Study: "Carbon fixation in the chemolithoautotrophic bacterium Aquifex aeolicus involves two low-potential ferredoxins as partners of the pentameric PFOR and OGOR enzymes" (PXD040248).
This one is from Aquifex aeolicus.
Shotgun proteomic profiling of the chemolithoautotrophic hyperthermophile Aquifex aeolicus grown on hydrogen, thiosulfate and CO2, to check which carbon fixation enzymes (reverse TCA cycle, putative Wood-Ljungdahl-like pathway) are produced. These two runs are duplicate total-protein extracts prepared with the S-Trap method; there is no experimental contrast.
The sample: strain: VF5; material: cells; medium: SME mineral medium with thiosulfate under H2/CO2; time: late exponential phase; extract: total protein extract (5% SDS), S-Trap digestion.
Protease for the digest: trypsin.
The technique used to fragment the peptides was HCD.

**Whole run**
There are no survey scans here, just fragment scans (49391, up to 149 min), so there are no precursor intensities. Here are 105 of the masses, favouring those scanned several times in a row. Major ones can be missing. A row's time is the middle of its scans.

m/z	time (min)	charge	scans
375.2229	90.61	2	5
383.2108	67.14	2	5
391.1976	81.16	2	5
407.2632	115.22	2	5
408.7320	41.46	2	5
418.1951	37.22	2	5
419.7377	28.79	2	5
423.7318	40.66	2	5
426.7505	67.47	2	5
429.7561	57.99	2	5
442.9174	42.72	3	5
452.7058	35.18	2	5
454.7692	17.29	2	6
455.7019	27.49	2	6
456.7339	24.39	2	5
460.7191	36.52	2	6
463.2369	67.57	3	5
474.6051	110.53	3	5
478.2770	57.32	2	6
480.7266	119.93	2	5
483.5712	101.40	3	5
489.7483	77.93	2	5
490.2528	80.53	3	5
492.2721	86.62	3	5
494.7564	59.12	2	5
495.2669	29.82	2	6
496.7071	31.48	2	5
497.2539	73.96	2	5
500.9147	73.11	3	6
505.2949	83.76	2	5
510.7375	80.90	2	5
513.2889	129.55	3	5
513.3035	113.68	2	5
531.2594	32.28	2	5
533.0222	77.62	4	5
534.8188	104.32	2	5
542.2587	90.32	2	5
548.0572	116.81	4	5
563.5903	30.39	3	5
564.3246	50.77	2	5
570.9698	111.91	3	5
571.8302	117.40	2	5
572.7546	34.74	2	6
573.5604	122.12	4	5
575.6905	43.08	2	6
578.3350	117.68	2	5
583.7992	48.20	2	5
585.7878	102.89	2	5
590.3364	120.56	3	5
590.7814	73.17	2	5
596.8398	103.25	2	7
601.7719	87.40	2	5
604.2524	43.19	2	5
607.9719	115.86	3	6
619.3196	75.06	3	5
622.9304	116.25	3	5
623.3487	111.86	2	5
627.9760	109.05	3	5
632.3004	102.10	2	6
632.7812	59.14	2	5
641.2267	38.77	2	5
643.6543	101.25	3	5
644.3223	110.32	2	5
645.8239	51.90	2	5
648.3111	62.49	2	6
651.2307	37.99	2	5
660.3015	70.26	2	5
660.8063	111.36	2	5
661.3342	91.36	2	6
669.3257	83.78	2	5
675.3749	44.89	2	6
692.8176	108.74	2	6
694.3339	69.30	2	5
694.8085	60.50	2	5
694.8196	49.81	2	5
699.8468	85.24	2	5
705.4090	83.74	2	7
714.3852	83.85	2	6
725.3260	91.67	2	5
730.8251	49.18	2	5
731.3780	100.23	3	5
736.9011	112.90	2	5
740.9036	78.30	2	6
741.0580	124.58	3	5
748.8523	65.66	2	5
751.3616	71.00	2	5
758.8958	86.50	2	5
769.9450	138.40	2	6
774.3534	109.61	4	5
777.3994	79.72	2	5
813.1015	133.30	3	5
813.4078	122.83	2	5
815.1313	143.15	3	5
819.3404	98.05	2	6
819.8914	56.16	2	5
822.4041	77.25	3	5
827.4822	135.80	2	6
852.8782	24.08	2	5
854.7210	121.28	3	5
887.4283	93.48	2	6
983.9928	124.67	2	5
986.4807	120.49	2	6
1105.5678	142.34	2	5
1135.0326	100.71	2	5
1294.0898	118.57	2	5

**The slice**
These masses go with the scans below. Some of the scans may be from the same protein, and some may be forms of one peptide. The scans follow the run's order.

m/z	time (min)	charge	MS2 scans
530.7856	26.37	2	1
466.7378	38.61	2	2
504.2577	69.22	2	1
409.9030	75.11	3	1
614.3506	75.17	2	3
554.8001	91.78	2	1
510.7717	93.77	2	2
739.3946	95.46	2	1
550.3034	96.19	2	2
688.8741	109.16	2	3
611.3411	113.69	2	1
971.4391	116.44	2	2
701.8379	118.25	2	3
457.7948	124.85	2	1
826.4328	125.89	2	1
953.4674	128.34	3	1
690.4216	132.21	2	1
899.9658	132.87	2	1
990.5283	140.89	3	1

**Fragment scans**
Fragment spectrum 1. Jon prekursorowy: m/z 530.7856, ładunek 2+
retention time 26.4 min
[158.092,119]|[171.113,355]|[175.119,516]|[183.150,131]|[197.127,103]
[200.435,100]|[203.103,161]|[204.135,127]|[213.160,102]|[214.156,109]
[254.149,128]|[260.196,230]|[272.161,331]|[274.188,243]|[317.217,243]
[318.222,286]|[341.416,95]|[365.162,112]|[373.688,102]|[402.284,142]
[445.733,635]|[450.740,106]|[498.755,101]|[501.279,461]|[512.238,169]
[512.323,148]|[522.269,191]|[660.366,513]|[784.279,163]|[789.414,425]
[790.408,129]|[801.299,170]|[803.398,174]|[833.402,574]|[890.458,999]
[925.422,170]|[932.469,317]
Peak annotations:
y3 402.284
y5 660.366
y6 789.414
y7 890.458
y7(2+) 445.733
b2 171.113
b3 272.161
b3-H2O 254.149
b5-H2O 512.238
prec-NH3(2+) 522.269
Putative peptide: GITEEEVRK (0.95)

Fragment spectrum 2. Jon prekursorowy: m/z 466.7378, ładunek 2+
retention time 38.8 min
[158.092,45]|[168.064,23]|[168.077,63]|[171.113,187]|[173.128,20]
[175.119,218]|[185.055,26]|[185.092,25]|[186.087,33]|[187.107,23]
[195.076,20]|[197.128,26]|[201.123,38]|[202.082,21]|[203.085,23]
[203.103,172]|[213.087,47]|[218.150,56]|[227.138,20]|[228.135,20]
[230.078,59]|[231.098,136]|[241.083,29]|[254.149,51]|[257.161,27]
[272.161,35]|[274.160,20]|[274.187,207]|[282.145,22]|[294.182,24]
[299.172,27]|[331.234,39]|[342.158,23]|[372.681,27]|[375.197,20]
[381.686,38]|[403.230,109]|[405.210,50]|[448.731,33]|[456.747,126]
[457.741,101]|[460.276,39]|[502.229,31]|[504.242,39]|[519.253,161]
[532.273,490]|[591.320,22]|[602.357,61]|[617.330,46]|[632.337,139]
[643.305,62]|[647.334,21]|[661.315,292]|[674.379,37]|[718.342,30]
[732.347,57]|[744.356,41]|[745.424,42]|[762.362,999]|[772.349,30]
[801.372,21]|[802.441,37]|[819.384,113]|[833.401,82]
Against scan 1, the neutral mass is about 128.10 Da lighter. The peaks in common include that scan's b2 and b3. Shifted by that mass, divided by the ion's charge: scan 1's y3 to 274.187 (y2 here), y5 to 532.273 (y4 here), y6 to 661.315 (y5 here), y7 to 762.362 (y6 here), y7(2+) to 381.686 (y6(2+) here).
Peak annotations:
y1 175.119
y2 274.187
y3 403.230
y4 532.273
y5 661.315
y6 762.362
y6(2+) 381.686
b2 171.113
b3 272.161
y1-NH3 158.092
y2-NH3 257.161
y5-H2O 643.305
y6-H2O 744.356
y6-H2O(2+) 372.681
b3-H2O 254.149
TE-CO internal 203.103
TE-H2O internal 213.087
TE internal 231.098
Putative peptide: GITEEEVR (0.99)
Likely interfering peptide: QGIINTER, 2+, precursor 465.75. Ions: b2 186.087, b3 299.172, y3 405.210, y4 519.253, y5 632.337, y6 745.424, y7 802.441

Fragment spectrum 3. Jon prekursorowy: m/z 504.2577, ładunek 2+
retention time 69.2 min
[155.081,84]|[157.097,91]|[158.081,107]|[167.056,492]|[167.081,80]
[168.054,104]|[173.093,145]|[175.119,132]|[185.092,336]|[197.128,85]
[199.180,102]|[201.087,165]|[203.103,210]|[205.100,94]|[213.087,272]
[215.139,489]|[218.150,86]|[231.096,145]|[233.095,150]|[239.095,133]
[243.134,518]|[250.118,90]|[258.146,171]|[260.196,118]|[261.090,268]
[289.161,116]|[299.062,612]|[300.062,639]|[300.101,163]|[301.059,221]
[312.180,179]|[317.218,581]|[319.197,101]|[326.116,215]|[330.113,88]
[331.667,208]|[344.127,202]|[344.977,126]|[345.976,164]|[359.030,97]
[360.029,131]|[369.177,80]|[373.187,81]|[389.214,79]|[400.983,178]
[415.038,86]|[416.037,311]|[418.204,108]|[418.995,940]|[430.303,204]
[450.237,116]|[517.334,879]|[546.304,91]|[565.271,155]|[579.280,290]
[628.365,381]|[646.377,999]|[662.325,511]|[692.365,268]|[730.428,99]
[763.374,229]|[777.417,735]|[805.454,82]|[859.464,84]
Peak annotations:
y2 260.196
y3 317.218
y4 430.303
y5 517.334
y6 646.377
y7 777.417
y7(2+) 389.214
b2 231.096
y6-H2O 628.365
b2-H2O 213.087
b3-H2O 344.127
a2 203.103
SIG internal 258.146
Putative peptide: ETMESIGLK (0.99)

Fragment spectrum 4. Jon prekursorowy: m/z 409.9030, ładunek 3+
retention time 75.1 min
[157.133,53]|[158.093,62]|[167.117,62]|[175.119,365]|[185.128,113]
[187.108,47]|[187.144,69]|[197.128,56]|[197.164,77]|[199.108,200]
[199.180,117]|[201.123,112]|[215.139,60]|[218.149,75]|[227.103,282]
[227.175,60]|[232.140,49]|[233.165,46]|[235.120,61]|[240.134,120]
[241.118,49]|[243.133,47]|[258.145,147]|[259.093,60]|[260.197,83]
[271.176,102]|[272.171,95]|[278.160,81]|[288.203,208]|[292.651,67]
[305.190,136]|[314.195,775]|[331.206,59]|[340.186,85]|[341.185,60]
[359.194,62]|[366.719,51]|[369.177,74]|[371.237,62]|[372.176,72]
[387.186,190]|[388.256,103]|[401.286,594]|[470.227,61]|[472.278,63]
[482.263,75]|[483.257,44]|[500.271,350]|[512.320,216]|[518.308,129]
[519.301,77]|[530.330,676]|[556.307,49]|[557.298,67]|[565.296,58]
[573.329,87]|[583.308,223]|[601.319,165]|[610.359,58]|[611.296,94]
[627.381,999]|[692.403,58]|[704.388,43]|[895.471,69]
Peak annotations:
y1 175.119
y2 288.203
y3 401.286
y4 530.330
y5 627.381
y5(2+) 314.195
b2 258.145
b3 387.186
b4 500.271
b5 601.319
y1-NH3 158.093
y2-NH3 271.176
y4-H2O 512.320
y5-NH3 610.359
y5-H2O(2+) 305.190
b2-H2O 240.134
b2-NH3 241.118
b3-H2O 369.177
b4-H2O 482.263
b5-H2O 583.308
b5-NH3(2+) 292.651
a3 359.194
a4 472.278
LT-CO internal 187.144
LT-H2O internal 197.128
TP internal 199.108
IL-CO internal 199.180
LT internal 215.139
PE internal 227.103
IL internal 227.175
EL internal 243.133
EE internal 259.093
PEI internal 340.186
EEL internal 372.176
Putative peptide: KEELTPEILR (0.99)

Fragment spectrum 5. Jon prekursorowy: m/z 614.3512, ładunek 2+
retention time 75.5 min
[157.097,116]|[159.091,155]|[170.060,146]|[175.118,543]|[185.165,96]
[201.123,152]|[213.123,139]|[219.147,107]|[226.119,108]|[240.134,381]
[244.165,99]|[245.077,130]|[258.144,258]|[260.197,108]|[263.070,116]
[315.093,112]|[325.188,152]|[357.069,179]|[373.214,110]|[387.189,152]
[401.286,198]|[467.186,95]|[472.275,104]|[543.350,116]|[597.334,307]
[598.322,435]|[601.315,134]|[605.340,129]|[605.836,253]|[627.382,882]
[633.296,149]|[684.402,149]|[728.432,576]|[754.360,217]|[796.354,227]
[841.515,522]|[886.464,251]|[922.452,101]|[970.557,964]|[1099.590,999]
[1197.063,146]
Same neutral mass as scan 4, at another charge and at about the same time. Recurring here: that scan's b2, b3, b5, y1, y3 and y5.
Peak annotations:
y1 175.118
y3 401.286
y5 627.382
y6 728.432
y7 841.515
y8 970.557
y9 1099.590
b2 258.144
b3 387.189
b5 601.315
b2-H2O 240.134
prec-H2O(2+) 605.340
prec-NH3(2+) 605.836
Putative peptide: KEELTPEILR (0.99)

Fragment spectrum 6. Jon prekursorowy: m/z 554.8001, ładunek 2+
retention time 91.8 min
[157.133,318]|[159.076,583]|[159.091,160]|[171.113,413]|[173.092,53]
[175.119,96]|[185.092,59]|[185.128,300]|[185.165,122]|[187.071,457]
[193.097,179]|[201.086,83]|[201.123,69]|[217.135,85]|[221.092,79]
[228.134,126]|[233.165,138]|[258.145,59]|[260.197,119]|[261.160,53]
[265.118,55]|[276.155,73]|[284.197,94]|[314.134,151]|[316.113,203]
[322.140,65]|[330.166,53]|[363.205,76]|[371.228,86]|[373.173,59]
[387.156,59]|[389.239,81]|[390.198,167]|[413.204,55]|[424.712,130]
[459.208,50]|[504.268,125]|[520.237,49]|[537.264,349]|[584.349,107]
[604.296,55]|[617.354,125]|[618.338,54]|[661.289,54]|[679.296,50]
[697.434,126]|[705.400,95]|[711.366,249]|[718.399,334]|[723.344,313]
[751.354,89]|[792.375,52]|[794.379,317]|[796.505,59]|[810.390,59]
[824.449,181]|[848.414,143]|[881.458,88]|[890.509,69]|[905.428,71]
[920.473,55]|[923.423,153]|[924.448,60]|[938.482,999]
Peak annotations:
y2 260.197
y3 389.239
y4 504.268
y5 617.354
y6 718.399
y7 881.458
y8 938.482
b2 171.113
b3 228.134
y3-H2O 371.228
y8-H2O 920.473
GYT internal 322.140
TLD internal 330.166
TLDE internal 459.208
Putative peptide: AVGYTLDELK (0.99)

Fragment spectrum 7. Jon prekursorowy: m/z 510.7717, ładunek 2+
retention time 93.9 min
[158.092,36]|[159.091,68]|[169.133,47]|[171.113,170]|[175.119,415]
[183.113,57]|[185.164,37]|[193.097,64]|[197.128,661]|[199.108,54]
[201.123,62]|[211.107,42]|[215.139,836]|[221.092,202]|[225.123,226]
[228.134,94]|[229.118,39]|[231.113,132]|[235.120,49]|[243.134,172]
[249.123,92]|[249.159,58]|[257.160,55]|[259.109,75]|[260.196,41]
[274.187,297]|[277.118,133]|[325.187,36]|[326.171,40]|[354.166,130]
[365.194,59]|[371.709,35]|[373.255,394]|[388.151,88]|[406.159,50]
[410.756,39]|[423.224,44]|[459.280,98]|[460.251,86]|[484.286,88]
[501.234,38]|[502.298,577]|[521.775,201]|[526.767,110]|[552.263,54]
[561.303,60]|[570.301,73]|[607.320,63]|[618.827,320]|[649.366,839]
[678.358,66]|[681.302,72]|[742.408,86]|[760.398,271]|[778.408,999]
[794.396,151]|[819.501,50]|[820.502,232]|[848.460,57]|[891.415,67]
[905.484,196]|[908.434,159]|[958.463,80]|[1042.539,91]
Peak annotations:
y1 175.119
y2 274.187
y3 373.255
y4 502.298
y5 649.366
y5(2+) 325.187
y6 778.408
b2 243.134
y1-NH3 158.092
y2-NH3 257.160
y4-H2O 484.286
y6-H2O 760.398
b2-H2O 225.123
b3-H2O 354.166
b4-H2O 501.234
a2 215.139
EV-CO internal 201.123
EV-H2O internal 211.107
EV internal 229.118
EF-CO internal 249.123
EF-H2O internal 259.109
EF internal 277.118
EFE-H2O internal 388.151
EFE internal 406.159
Putative peptide: EIEFEVVR (0.99)

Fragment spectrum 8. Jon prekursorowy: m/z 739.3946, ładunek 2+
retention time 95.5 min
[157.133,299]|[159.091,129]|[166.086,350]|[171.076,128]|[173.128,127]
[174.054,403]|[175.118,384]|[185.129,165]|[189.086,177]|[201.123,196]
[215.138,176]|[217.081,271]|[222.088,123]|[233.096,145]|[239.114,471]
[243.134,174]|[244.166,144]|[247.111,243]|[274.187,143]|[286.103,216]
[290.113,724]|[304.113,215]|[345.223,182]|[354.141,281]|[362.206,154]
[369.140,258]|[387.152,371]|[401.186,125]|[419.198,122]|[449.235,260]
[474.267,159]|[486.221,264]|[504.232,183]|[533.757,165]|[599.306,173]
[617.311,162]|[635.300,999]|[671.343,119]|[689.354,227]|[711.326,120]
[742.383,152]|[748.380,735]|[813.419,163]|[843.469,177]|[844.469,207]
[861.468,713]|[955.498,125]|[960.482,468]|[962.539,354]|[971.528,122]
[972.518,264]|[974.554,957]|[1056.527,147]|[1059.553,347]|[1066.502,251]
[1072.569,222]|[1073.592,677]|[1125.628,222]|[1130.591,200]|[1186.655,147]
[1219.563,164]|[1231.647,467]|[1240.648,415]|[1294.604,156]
Peak annotations:
y4 362.206
y5 449.235
y7 635.300
y8 748.380
y9 861.468
y10 974.554
b2 217.081
b3 304.113
b5 504.232
b6 617.311
b8 843.469
b3-H2O 286.103
b4-H2O 387.152
b5-H2O 486.221
b6-H2O 599.306
a2 189.086
Putative peptide: TDSTVLILGESGTGK (0.90)

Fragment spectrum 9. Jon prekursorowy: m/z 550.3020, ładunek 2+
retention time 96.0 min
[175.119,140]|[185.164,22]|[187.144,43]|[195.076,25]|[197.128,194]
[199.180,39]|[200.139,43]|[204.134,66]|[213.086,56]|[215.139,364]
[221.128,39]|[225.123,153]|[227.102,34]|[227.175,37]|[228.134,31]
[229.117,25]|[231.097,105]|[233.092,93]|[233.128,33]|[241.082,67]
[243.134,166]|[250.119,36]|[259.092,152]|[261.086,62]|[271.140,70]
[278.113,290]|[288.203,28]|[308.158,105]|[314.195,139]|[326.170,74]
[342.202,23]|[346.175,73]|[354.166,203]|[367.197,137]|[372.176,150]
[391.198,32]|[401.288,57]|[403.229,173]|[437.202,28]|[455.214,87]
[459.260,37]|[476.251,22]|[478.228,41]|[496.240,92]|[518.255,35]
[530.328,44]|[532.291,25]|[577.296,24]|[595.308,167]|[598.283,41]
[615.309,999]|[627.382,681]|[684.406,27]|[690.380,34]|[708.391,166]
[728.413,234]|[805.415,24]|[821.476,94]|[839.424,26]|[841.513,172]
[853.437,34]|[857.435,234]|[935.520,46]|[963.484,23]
Relative to scan 4, this peptide measures about 128.10 Da lighter. Shared peaks include scan 4's y1, y2, y3, y4, y5 and y5(2+). Shifted by that mass: that scan's b3 to 259.092 (b2 here), b4 to 372.176 (b3 here).
Peak annotations:
y1 175.119
y2 288.203
y3 401.288
y4 530.328
y5 627.382
y5(2+) 314.195
y7 841.513
b2 259.092
b3 372.176
b2-H2O 241.082
b3-H2O 354.166
b4-H2O 455.214
a2 231.097
Putative peptide: EELTPEILR (0.99)
Likely interfering peptide: ELEIPDVER, 2+, precursor 550.28. Ions: b2 243.134, y3 403.229, y4 518.255, y5 615.309, y7 857.435

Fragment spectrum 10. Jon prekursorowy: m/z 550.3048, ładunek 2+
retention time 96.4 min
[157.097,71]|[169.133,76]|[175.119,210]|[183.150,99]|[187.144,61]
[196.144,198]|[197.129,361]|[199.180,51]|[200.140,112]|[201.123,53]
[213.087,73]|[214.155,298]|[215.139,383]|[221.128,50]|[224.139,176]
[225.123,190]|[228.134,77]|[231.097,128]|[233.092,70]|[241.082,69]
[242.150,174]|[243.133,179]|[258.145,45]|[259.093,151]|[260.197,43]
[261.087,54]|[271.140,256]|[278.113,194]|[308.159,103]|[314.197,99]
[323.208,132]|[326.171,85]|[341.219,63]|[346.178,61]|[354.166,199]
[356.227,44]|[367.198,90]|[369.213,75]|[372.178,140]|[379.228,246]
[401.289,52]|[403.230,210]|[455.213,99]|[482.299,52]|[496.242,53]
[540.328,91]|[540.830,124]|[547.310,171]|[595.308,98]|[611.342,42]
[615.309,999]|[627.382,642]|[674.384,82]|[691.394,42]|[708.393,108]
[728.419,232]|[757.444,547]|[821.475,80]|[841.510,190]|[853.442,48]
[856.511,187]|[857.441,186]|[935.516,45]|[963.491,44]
Same precursor as scan 9 and at about the same time. The peaks in common include that scan's b2, b3, y1, y3, y5, y5(2+) and y7.
Peak annotations:
y1 175.119
y3 401.289
y5 627.382
y5(2+) 314.197
y6 728.419
y7 841.510
b2 259.093
b3 372.178
b2-H2O 241.082
b3-H2O 354.166
b4-H2O 455.213
a2 231.097
Putative peptide: EELTPEILR (0.99)
Likely interfering peptide: QIVPISALEK, 2+, precursor 549.33. Ions: b2 242.150, b3 341.219, y5 547.310, y7 757.444, y8 856.511

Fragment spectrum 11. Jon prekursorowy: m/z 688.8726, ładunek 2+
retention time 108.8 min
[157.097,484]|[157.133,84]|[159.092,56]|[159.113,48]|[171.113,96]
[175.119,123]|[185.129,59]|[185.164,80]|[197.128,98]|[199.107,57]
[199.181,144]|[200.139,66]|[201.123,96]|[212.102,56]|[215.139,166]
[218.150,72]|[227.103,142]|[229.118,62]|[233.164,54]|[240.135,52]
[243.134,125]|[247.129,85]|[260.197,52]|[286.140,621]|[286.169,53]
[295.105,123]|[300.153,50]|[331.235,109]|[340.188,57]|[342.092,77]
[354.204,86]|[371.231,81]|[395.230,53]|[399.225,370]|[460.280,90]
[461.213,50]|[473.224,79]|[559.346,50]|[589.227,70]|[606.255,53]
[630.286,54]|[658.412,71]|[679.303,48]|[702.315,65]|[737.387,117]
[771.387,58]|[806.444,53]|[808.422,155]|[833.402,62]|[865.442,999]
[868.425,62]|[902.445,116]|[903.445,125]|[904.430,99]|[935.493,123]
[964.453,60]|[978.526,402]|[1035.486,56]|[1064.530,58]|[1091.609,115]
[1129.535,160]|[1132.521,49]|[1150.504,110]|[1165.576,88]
Peak annotations:
y2 260.197
y3 331.235
y4 460.280
y6 737.387
y7 808.422
y8 865.442
y9 978.526
y10 1091.609
b2 157.097
b3 286.140
b4 399.225
a4 371.231
AI-CO internal 157.133
IG internal 171.113
AI internal 185.129
VE-CO internal 201.123
EL-CO internal 215.139
VE internal 229.118
EL internal 243.134
Putative peptide: GVELIGANYEAIK (0.99)

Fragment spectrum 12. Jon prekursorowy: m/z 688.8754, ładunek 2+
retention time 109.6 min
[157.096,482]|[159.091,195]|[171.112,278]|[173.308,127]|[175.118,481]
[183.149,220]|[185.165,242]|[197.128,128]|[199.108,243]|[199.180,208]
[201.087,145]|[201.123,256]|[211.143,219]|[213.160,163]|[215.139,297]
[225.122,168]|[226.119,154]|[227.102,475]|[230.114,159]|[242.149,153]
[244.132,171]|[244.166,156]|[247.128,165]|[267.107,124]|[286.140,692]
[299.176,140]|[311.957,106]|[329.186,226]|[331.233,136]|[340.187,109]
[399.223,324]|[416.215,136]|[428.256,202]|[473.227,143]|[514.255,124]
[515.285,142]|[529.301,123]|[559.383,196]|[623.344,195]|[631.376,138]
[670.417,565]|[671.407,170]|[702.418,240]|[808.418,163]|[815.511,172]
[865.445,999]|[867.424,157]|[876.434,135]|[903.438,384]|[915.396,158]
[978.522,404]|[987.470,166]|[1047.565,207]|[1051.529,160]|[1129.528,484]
Same precursor as scan 11. Shared peaks include that scan's b2, b3, b4, y3, y7, y8 and y9.
Peak annotations:
y3 331.233
y5 623.344
y7 808.418
y8 865.445
y9 978.522
b2 157.096
b3 286.140
b4 399.223
IGA internal 242.149
Putative peptide: GVELIGANYEAIK (0.99)

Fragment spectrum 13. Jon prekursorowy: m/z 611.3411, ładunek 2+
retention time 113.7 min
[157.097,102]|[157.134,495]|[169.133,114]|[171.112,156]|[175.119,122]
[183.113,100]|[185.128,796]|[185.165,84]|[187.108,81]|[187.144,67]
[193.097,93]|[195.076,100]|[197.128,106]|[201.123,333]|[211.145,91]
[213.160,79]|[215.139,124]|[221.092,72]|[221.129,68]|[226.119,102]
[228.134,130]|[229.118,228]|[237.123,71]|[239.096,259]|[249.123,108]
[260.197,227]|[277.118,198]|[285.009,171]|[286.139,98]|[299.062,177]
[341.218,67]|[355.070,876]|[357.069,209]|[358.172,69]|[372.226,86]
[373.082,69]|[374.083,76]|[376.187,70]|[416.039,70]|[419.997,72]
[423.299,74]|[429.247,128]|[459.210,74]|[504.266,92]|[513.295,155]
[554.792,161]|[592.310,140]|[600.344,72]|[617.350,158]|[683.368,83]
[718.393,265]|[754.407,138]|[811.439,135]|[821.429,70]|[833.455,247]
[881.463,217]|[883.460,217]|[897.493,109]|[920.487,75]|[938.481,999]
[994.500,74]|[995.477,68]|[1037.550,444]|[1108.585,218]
Compared with scan 6, the neutral mass is about 113.08 Da heavier. The peaks in common include that scan's y2, y4, y5, y6, y7 and y8. Moved by the same mass: scan 6's b3 to 341.218 (b4 here).
Peak annotations:
y2 260.197
y4 504.266
y5 617.350
y6 718.393
y7 881.463
y8 938.481
y9 1037.550
y10 1108.585
y10(2+) 554.792
b2 185.128
b4 341.218
a2 157.134
VG internal 157.097
AV internal 171.112
TL-CO internal 187.144
GY-CO internal 193.097
TL-H2O internal 197.128
LD-CO internal 201.123
TL internal 215.139
GY internal 221.092
AVG internal 228.134
LD internal 229.118
TLDE internal 459.210
Putative peptide: LAVGYTLDELK (0.99)
Likely interfering peptide: AGEC(+57.02)DLQNLGAIYGPQK, 3+, precursor 611.97. Ions: y3 372.226, y4 429.247, y5 592.310, y8 833.455

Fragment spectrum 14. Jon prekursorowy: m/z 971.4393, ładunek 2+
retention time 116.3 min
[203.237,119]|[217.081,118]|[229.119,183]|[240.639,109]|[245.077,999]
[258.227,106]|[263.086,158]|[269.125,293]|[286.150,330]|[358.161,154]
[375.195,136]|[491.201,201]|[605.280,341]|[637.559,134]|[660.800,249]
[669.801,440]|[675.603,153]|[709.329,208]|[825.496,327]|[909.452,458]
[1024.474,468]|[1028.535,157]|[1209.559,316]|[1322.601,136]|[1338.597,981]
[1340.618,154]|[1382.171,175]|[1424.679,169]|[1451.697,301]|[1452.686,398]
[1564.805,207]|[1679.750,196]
Peak annotations:
y2 263.086
y4 491.201
b2 286.150
b5 709.329
b7 909.452
b8 1024.474
b10 1209.559
b10(2+) 605.280
b11 1338.597
b11(2+) 669.801
b12 1451.697
y2-H2O 245.077
b2-NH3 269.125
b11-H2O(2+) 660.800
LD internal 229.119
LDE internal 358.161
Putative peptide: ERPYYTVDGQEILDED (0.99)

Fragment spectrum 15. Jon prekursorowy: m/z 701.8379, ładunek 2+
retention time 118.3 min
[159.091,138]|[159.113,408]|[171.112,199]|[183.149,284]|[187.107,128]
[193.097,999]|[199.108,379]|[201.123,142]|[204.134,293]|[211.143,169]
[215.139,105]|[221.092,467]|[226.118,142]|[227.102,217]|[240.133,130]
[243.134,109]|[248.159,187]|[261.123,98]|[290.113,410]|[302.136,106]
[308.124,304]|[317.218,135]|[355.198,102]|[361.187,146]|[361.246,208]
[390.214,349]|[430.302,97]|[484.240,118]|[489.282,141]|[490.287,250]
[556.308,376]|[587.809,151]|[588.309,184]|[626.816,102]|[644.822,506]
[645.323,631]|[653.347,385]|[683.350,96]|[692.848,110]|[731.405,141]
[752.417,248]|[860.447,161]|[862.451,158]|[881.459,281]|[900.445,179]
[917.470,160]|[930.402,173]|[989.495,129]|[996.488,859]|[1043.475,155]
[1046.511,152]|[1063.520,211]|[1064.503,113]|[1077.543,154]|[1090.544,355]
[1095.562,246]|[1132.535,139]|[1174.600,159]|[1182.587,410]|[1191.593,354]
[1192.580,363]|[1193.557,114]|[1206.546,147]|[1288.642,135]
Peak annotations:
y2 248.159
y3 361.246
y4 490.287
y5 653.347
y6 752.417
y7 881.459
y8 996.488
y9 1095.562
y10 1182.587
b2 221.092
b3 308.124
y9-H2O 1077.543
b3-H2O 290.113
a2 193.097
SVD internal 302.136
Putative peptide: GYSVDEVYELTK (0.99)

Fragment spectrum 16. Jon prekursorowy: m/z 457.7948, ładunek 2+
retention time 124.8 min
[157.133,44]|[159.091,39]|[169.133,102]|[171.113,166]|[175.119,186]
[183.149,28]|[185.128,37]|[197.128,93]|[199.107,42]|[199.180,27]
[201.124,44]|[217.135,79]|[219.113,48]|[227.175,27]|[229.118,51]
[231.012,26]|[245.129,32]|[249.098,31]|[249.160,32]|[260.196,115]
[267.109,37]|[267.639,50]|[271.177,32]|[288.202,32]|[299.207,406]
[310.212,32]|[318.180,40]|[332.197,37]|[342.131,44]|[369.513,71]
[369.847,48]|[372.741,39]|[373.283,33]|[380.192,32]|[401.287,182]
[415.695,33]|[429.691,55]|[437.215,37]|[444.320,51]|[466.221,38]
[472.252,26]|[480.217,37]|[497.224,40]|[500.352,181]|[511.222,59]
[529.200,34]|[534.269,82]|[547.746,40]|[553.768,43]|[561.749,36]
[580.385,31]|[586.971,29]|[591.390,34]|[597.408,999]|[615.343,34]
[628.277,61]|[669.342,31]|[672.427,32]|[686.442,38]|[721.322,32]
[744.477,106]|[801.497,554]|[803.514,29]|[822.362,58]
Peak annotations:
y1 175.119
y2 288.202
y3 401.287
y4 500.352
y5 597.408
y5(2+) 299.207
y6 744.477
y6(2+) 372.741
y7 801.497
b2 171.113
b3 318.180
y2-NH3 271.177
y5-NH3 580.385
PV-CO internal 169.133
PV internal 197.128
IL-CO internal 199.180
FP-CO internal 217.135
IL internal 227.175
FP internal 245.129
PVI internal 310.212
Putative peptide: IGFPVILR (0.99)

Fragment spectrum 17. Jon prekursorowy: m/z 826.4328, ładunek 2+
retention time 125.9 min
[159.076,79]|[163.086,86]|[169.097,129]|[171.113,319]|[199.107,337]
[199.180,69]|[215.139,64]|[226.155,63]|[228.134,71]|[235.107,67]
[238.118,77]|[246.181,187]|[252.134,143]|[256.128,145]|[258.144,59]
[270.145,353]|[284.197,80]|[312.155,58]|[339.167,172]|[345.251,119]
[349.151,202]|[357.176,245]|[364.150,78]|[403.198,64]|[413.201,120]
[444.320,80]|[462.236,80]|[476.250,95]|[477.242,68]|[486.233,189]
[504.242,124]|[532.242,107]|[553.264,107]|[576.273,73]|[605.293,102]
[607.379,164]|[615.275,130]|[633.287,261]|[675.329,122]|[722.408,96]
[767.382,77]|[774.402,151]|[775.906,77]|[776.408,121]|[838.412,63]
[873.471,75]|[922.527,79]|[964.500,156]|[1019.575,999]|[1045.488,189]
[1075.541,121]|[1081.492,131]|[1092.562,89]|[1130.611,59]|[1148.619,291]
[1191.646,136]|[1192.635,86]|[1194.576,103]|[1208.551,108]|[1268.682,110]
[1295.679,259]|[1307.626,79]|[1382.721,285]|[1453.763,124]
Peak annotations:
y2 246.181
y3 345.251
y4 444.320
y5 607.379
y6 722.408
y8 922.527
y9 1019.575
y10 1148.619
y11 1295.679
y12 1382.721
y13 1453.763
y14(2+) 775.906
b2 199.107
b3 270.145
b4 357.176
b5 504.242
b6 633.287
b10 1045.488
b11 1208.551
b12 1307.626
y10-H2O 1130.611
y14-NH3(2+) 767.382
b3-H2O 252.134
b4-H2O 339.167
b5-H2O 486.233
b6-H2O 615.275
a2 171.113
a5 476.250
a6 605.293
AS internal 159.076
PA internal 169.097
SF internal 235.107
PAS-H2O internal 238.118
PAS internal 256.128
SFE internal 364.150
PASF internal 403.198
PSID internal 413.201
PASFE internal 532.242
y14(2+)+i 776.408
Putative peptide: TPASFEPSIDYVVVK (0.99)

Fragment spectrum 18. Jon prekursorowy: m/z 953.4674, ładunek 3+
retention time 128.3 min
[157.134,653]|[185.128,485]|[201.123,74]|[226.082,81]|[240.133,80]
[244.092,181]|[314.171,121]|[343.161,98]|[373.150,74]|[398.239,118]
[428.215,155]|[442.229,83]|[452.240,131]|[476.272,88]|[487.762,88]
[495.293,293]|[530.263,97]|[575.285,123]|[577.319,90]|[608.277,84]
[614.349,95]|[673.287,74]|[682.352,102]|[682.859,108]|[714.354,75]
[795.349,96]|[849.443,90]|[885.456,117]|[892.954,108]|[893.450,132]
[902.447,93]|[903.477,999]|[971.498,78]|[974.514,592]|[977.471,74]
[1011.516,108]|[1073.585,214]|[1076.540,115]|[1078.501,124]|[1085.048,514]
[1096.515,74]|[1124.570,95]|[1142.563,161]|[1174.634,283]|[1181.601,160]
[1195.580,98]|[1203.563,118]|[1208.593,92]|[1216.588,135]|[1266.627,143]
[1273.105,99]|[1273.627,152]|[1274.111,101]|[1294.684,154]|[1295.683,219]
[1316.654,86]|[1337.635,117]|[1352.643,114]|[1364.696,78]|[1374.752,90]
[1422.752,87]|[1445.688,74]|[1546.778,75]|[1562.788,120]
Peak annotations:
y4 476.272
y5 577.319
y8 903.477
y8(2+) 452.240
y9 974.514
y9(2+) 487.762
y10 1073.585
y11 1174.634
y13 1374.752
y17(2+) 892.954
y21(2+) 1085.048
y22(2+) 1142.563
y24(2+) 1273.105
y25(2+) 1337.635
b2 185.128
b3 314.171
b4 428.215
b5 575.285
y21-NH3(2+) 1076.540
b6-NH3 673.287
a2 157.134
SI internal 201.123
EN-H2O internal 226.082
EN internal 244.092
y17(2+)+i 893.450
Putative peptide: AIENFDPMGVHTGDSITVAPTQTLTDK (0.99)

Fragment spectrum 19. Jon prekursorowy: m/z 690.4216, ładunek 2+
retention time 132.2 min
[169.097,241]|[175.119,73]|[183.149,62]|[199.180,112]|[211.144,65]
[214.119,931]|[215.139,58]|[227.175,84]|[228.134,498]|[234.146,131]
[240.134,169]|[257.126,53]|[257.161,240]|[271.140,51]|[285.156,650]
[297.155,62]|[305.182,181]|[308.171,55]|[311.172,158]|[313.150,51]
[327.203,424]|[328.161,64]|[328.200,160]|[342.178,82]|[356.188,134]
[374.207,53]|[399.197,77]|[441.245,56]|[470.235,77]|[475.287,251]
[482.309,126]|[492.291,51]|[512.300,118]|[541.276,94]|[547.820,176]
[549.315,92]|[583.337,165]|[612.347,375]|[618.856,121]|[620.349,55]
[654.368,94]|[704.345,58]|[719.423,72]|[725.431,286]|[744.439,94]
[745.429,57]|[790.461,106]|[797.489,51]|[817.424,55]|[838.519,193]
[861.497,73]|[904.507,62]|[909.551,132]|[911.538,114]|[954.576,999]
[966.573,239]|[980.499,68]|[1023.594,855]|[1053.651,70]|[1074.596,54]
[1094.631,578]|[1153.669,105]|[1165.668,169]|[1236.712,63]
Peak annotations:
y1 175.119
y4 482.309
y6 744.439
y8 954.576
y9 1053.651
b2 228.134
b3 327.203
PLY internal 374.207
Putative peptide: INVVPLYVPPLR (0.99)

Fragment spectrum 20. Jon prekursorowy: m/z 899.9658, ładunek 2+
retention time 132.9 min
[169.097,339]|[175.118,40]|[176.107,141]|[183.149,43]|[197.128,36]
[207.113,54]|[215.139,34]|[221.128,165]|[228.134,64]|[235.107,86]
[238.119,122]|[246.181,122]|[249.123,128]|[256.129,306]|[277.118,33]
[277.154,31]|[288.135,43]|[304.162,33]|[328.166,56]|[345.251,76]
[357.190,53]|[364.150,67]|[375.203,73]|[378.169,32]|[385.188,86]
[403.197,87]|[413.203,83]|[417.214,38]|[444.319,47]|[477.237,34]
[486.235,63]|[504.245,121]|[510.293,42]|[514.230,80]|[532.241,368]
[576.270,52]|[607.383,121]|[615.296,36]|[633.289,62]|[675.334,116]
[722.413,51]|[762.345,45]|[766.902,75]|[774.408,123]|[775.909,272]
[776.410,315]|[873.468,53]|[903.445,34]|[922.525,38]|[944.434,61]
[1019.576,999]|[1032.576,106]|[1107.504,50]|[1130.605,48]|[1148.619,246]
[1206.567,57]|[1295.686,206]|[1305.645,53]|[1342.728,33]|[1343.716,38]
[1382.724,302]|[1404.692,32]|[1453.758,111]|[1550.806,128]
Against scan 17, the neutral mass is about 147.07 Da heavier. Recurring here: that scan's y6, y8, y9, y10, y11, y12, y13 and y14(2+). Moved by the same mass: scan 17's b3 to 417.214 (b4 here), b4 to 504.245 (b5 here).
Peak annotations:
y2 246.181
y3 345.251
y4 444.319
y5 607.383
y6 722.413
y8 922.525
y9 1019.576
y9(2+) 510.293
y10 1148.619
y11 1295.686
y12 1382.724
y13 1453.758
y14 1550.806
y14(2+) 775.909
b2 249.123
b4 417.214
b5 504.245
y10-H2O 1130.605
y14-H2O(2+) 766.902
b3-H2O 328.166
b5-H2O 486.235
b7-H2O 762.345
a2 221.128
PA internal 169.097
SF-CO internal 207.113
SF internal 235.107
PAS-H2O internal 238.119
PAS internal 256.129
FE internal 277.118
SFE internal 364.150
DYV internal 378.169
PASF internal 403.197
PSID internal 413.203
DYVV internal 477.237
PASFE internal 532.241
PSIDY internal 576.270
PSIDYV internal 675.334
y14(2+)+i 776.410
Putative peptide: FTPASFEPSIDYVVVK (0.99)

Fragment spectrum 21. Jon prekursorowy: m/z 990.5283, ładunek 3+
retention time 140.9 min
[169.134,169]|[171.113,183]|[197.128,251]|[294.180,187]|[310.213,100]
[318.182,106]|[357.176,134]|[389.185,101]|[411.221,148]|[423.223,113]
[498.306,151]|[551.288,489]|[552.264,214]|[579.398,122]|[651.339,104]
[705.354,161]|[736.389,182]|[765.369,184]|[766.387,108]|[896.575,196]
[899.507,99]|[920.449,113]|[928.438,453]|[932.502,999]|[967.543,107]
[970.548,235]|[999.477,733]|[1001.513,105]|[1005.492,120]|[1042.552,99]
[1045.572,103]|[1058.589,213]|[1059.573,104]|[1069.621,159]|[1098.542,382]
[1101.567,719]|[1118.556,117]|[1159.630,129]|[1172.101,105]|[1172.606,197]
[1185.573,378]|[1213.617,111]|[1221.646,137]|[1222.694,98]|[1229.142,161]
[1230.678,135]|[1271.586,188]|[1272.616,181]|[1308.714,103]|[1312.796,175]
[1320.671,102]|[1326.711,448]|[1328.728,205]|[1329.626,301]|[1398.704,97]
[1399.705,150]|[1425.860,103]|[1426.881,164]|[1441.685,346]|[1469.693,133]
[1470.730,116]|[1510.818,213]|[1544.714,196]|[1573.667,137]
Compared with scan 16, this peptide measures about 2054.99 Da heavier. Shared peaks include that scan's b2 and b3. Shifted by that mass, divided by the ion's charge: that scan's y5(2+) to 1326.711 (y25(2+) here).
Peak annotations:
y2 294.180
y3 423.223
y4 552.264
y5 651.339
y6 765.369
y7 928.438
y8 999.477
y9 1098.542
y10 1185.573
y11 1272.616
y12 1329.626
y15 1544.714
y22(2+) 1172.101
y25(2+) 1326.711
b2 171.113
b3 318.182
b8 896.575
b12 1312.796
b13 1425.860
y14-H2O 1469.693
PVI internal 310.213
PVILR internal 579.398
y22(2+)+i 1172.606
Putative peptide: IGFPVILRPAFTLGGTGSSVAYNVEEFK (0.99)

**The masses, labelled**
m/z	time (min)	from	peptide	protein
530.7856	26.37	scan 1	GITEEEVRK	carB1
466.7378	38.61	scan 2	GITEEEVR	carB1
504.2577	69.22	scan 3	ETMESIGLK	carB1
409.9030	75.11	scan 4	KEELTPEILR	carB1
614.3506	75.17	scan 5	KEELTPEILR	carB1
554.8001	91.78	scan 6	AVGYTLDELK	carB1
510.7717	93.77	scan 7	EIEFEVVR	carB1
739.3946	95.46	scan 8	TDSTVLILGESGTGK	ntrC2
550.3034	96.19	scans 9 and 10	EELTPEILR	carB1
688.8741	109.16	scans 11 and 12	GVELIGANYEAIK	carB1
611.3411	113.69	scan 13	LAVGYTLDELK	carB1
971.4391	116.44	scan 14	ERPYYTVDGQEILDED	carB1
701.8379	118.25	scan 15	GYSVDEVYELTK	carB1
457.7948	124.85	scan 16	IGFPVILR	carB1
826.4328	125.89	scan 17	TPASFEPSIDYVVVK	carB1
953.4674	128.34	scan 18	AIENFDPMGVHTGDSITVAPTQTLTDK	carB1
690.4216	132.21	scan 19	INVVPLYVPPLR	ntrC2
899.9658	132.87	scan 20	FTPASFEPSIDYVVVK	carB1
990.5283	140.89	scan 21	IGFPVILRPAFTLGGTGSSVAYNVEEFK	carB1

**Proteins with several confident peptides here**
- Scans 1, 2, 3, 4, 5, 6, 7, 9, 10, 11, 12, 13, 14, 15, 16, 17, 18, 20 and 21: 16 peptides of Carbamoyl phosphate synthase large chain, N-terminal section (carB1, O67869). These scans cover residues 112-124, 134-142, 162-189, 215-222, 233-259, 326-336, 342-357, 443-454, 475-484, 501-509 and 542-557 of its 557 residues.
- Scans 8 and 19: 2 peptides of Transcriptional regulator (NtrC family) (ntrC2, O67661). These scans cover residues 213-227 and 354-365 of its 497 residues.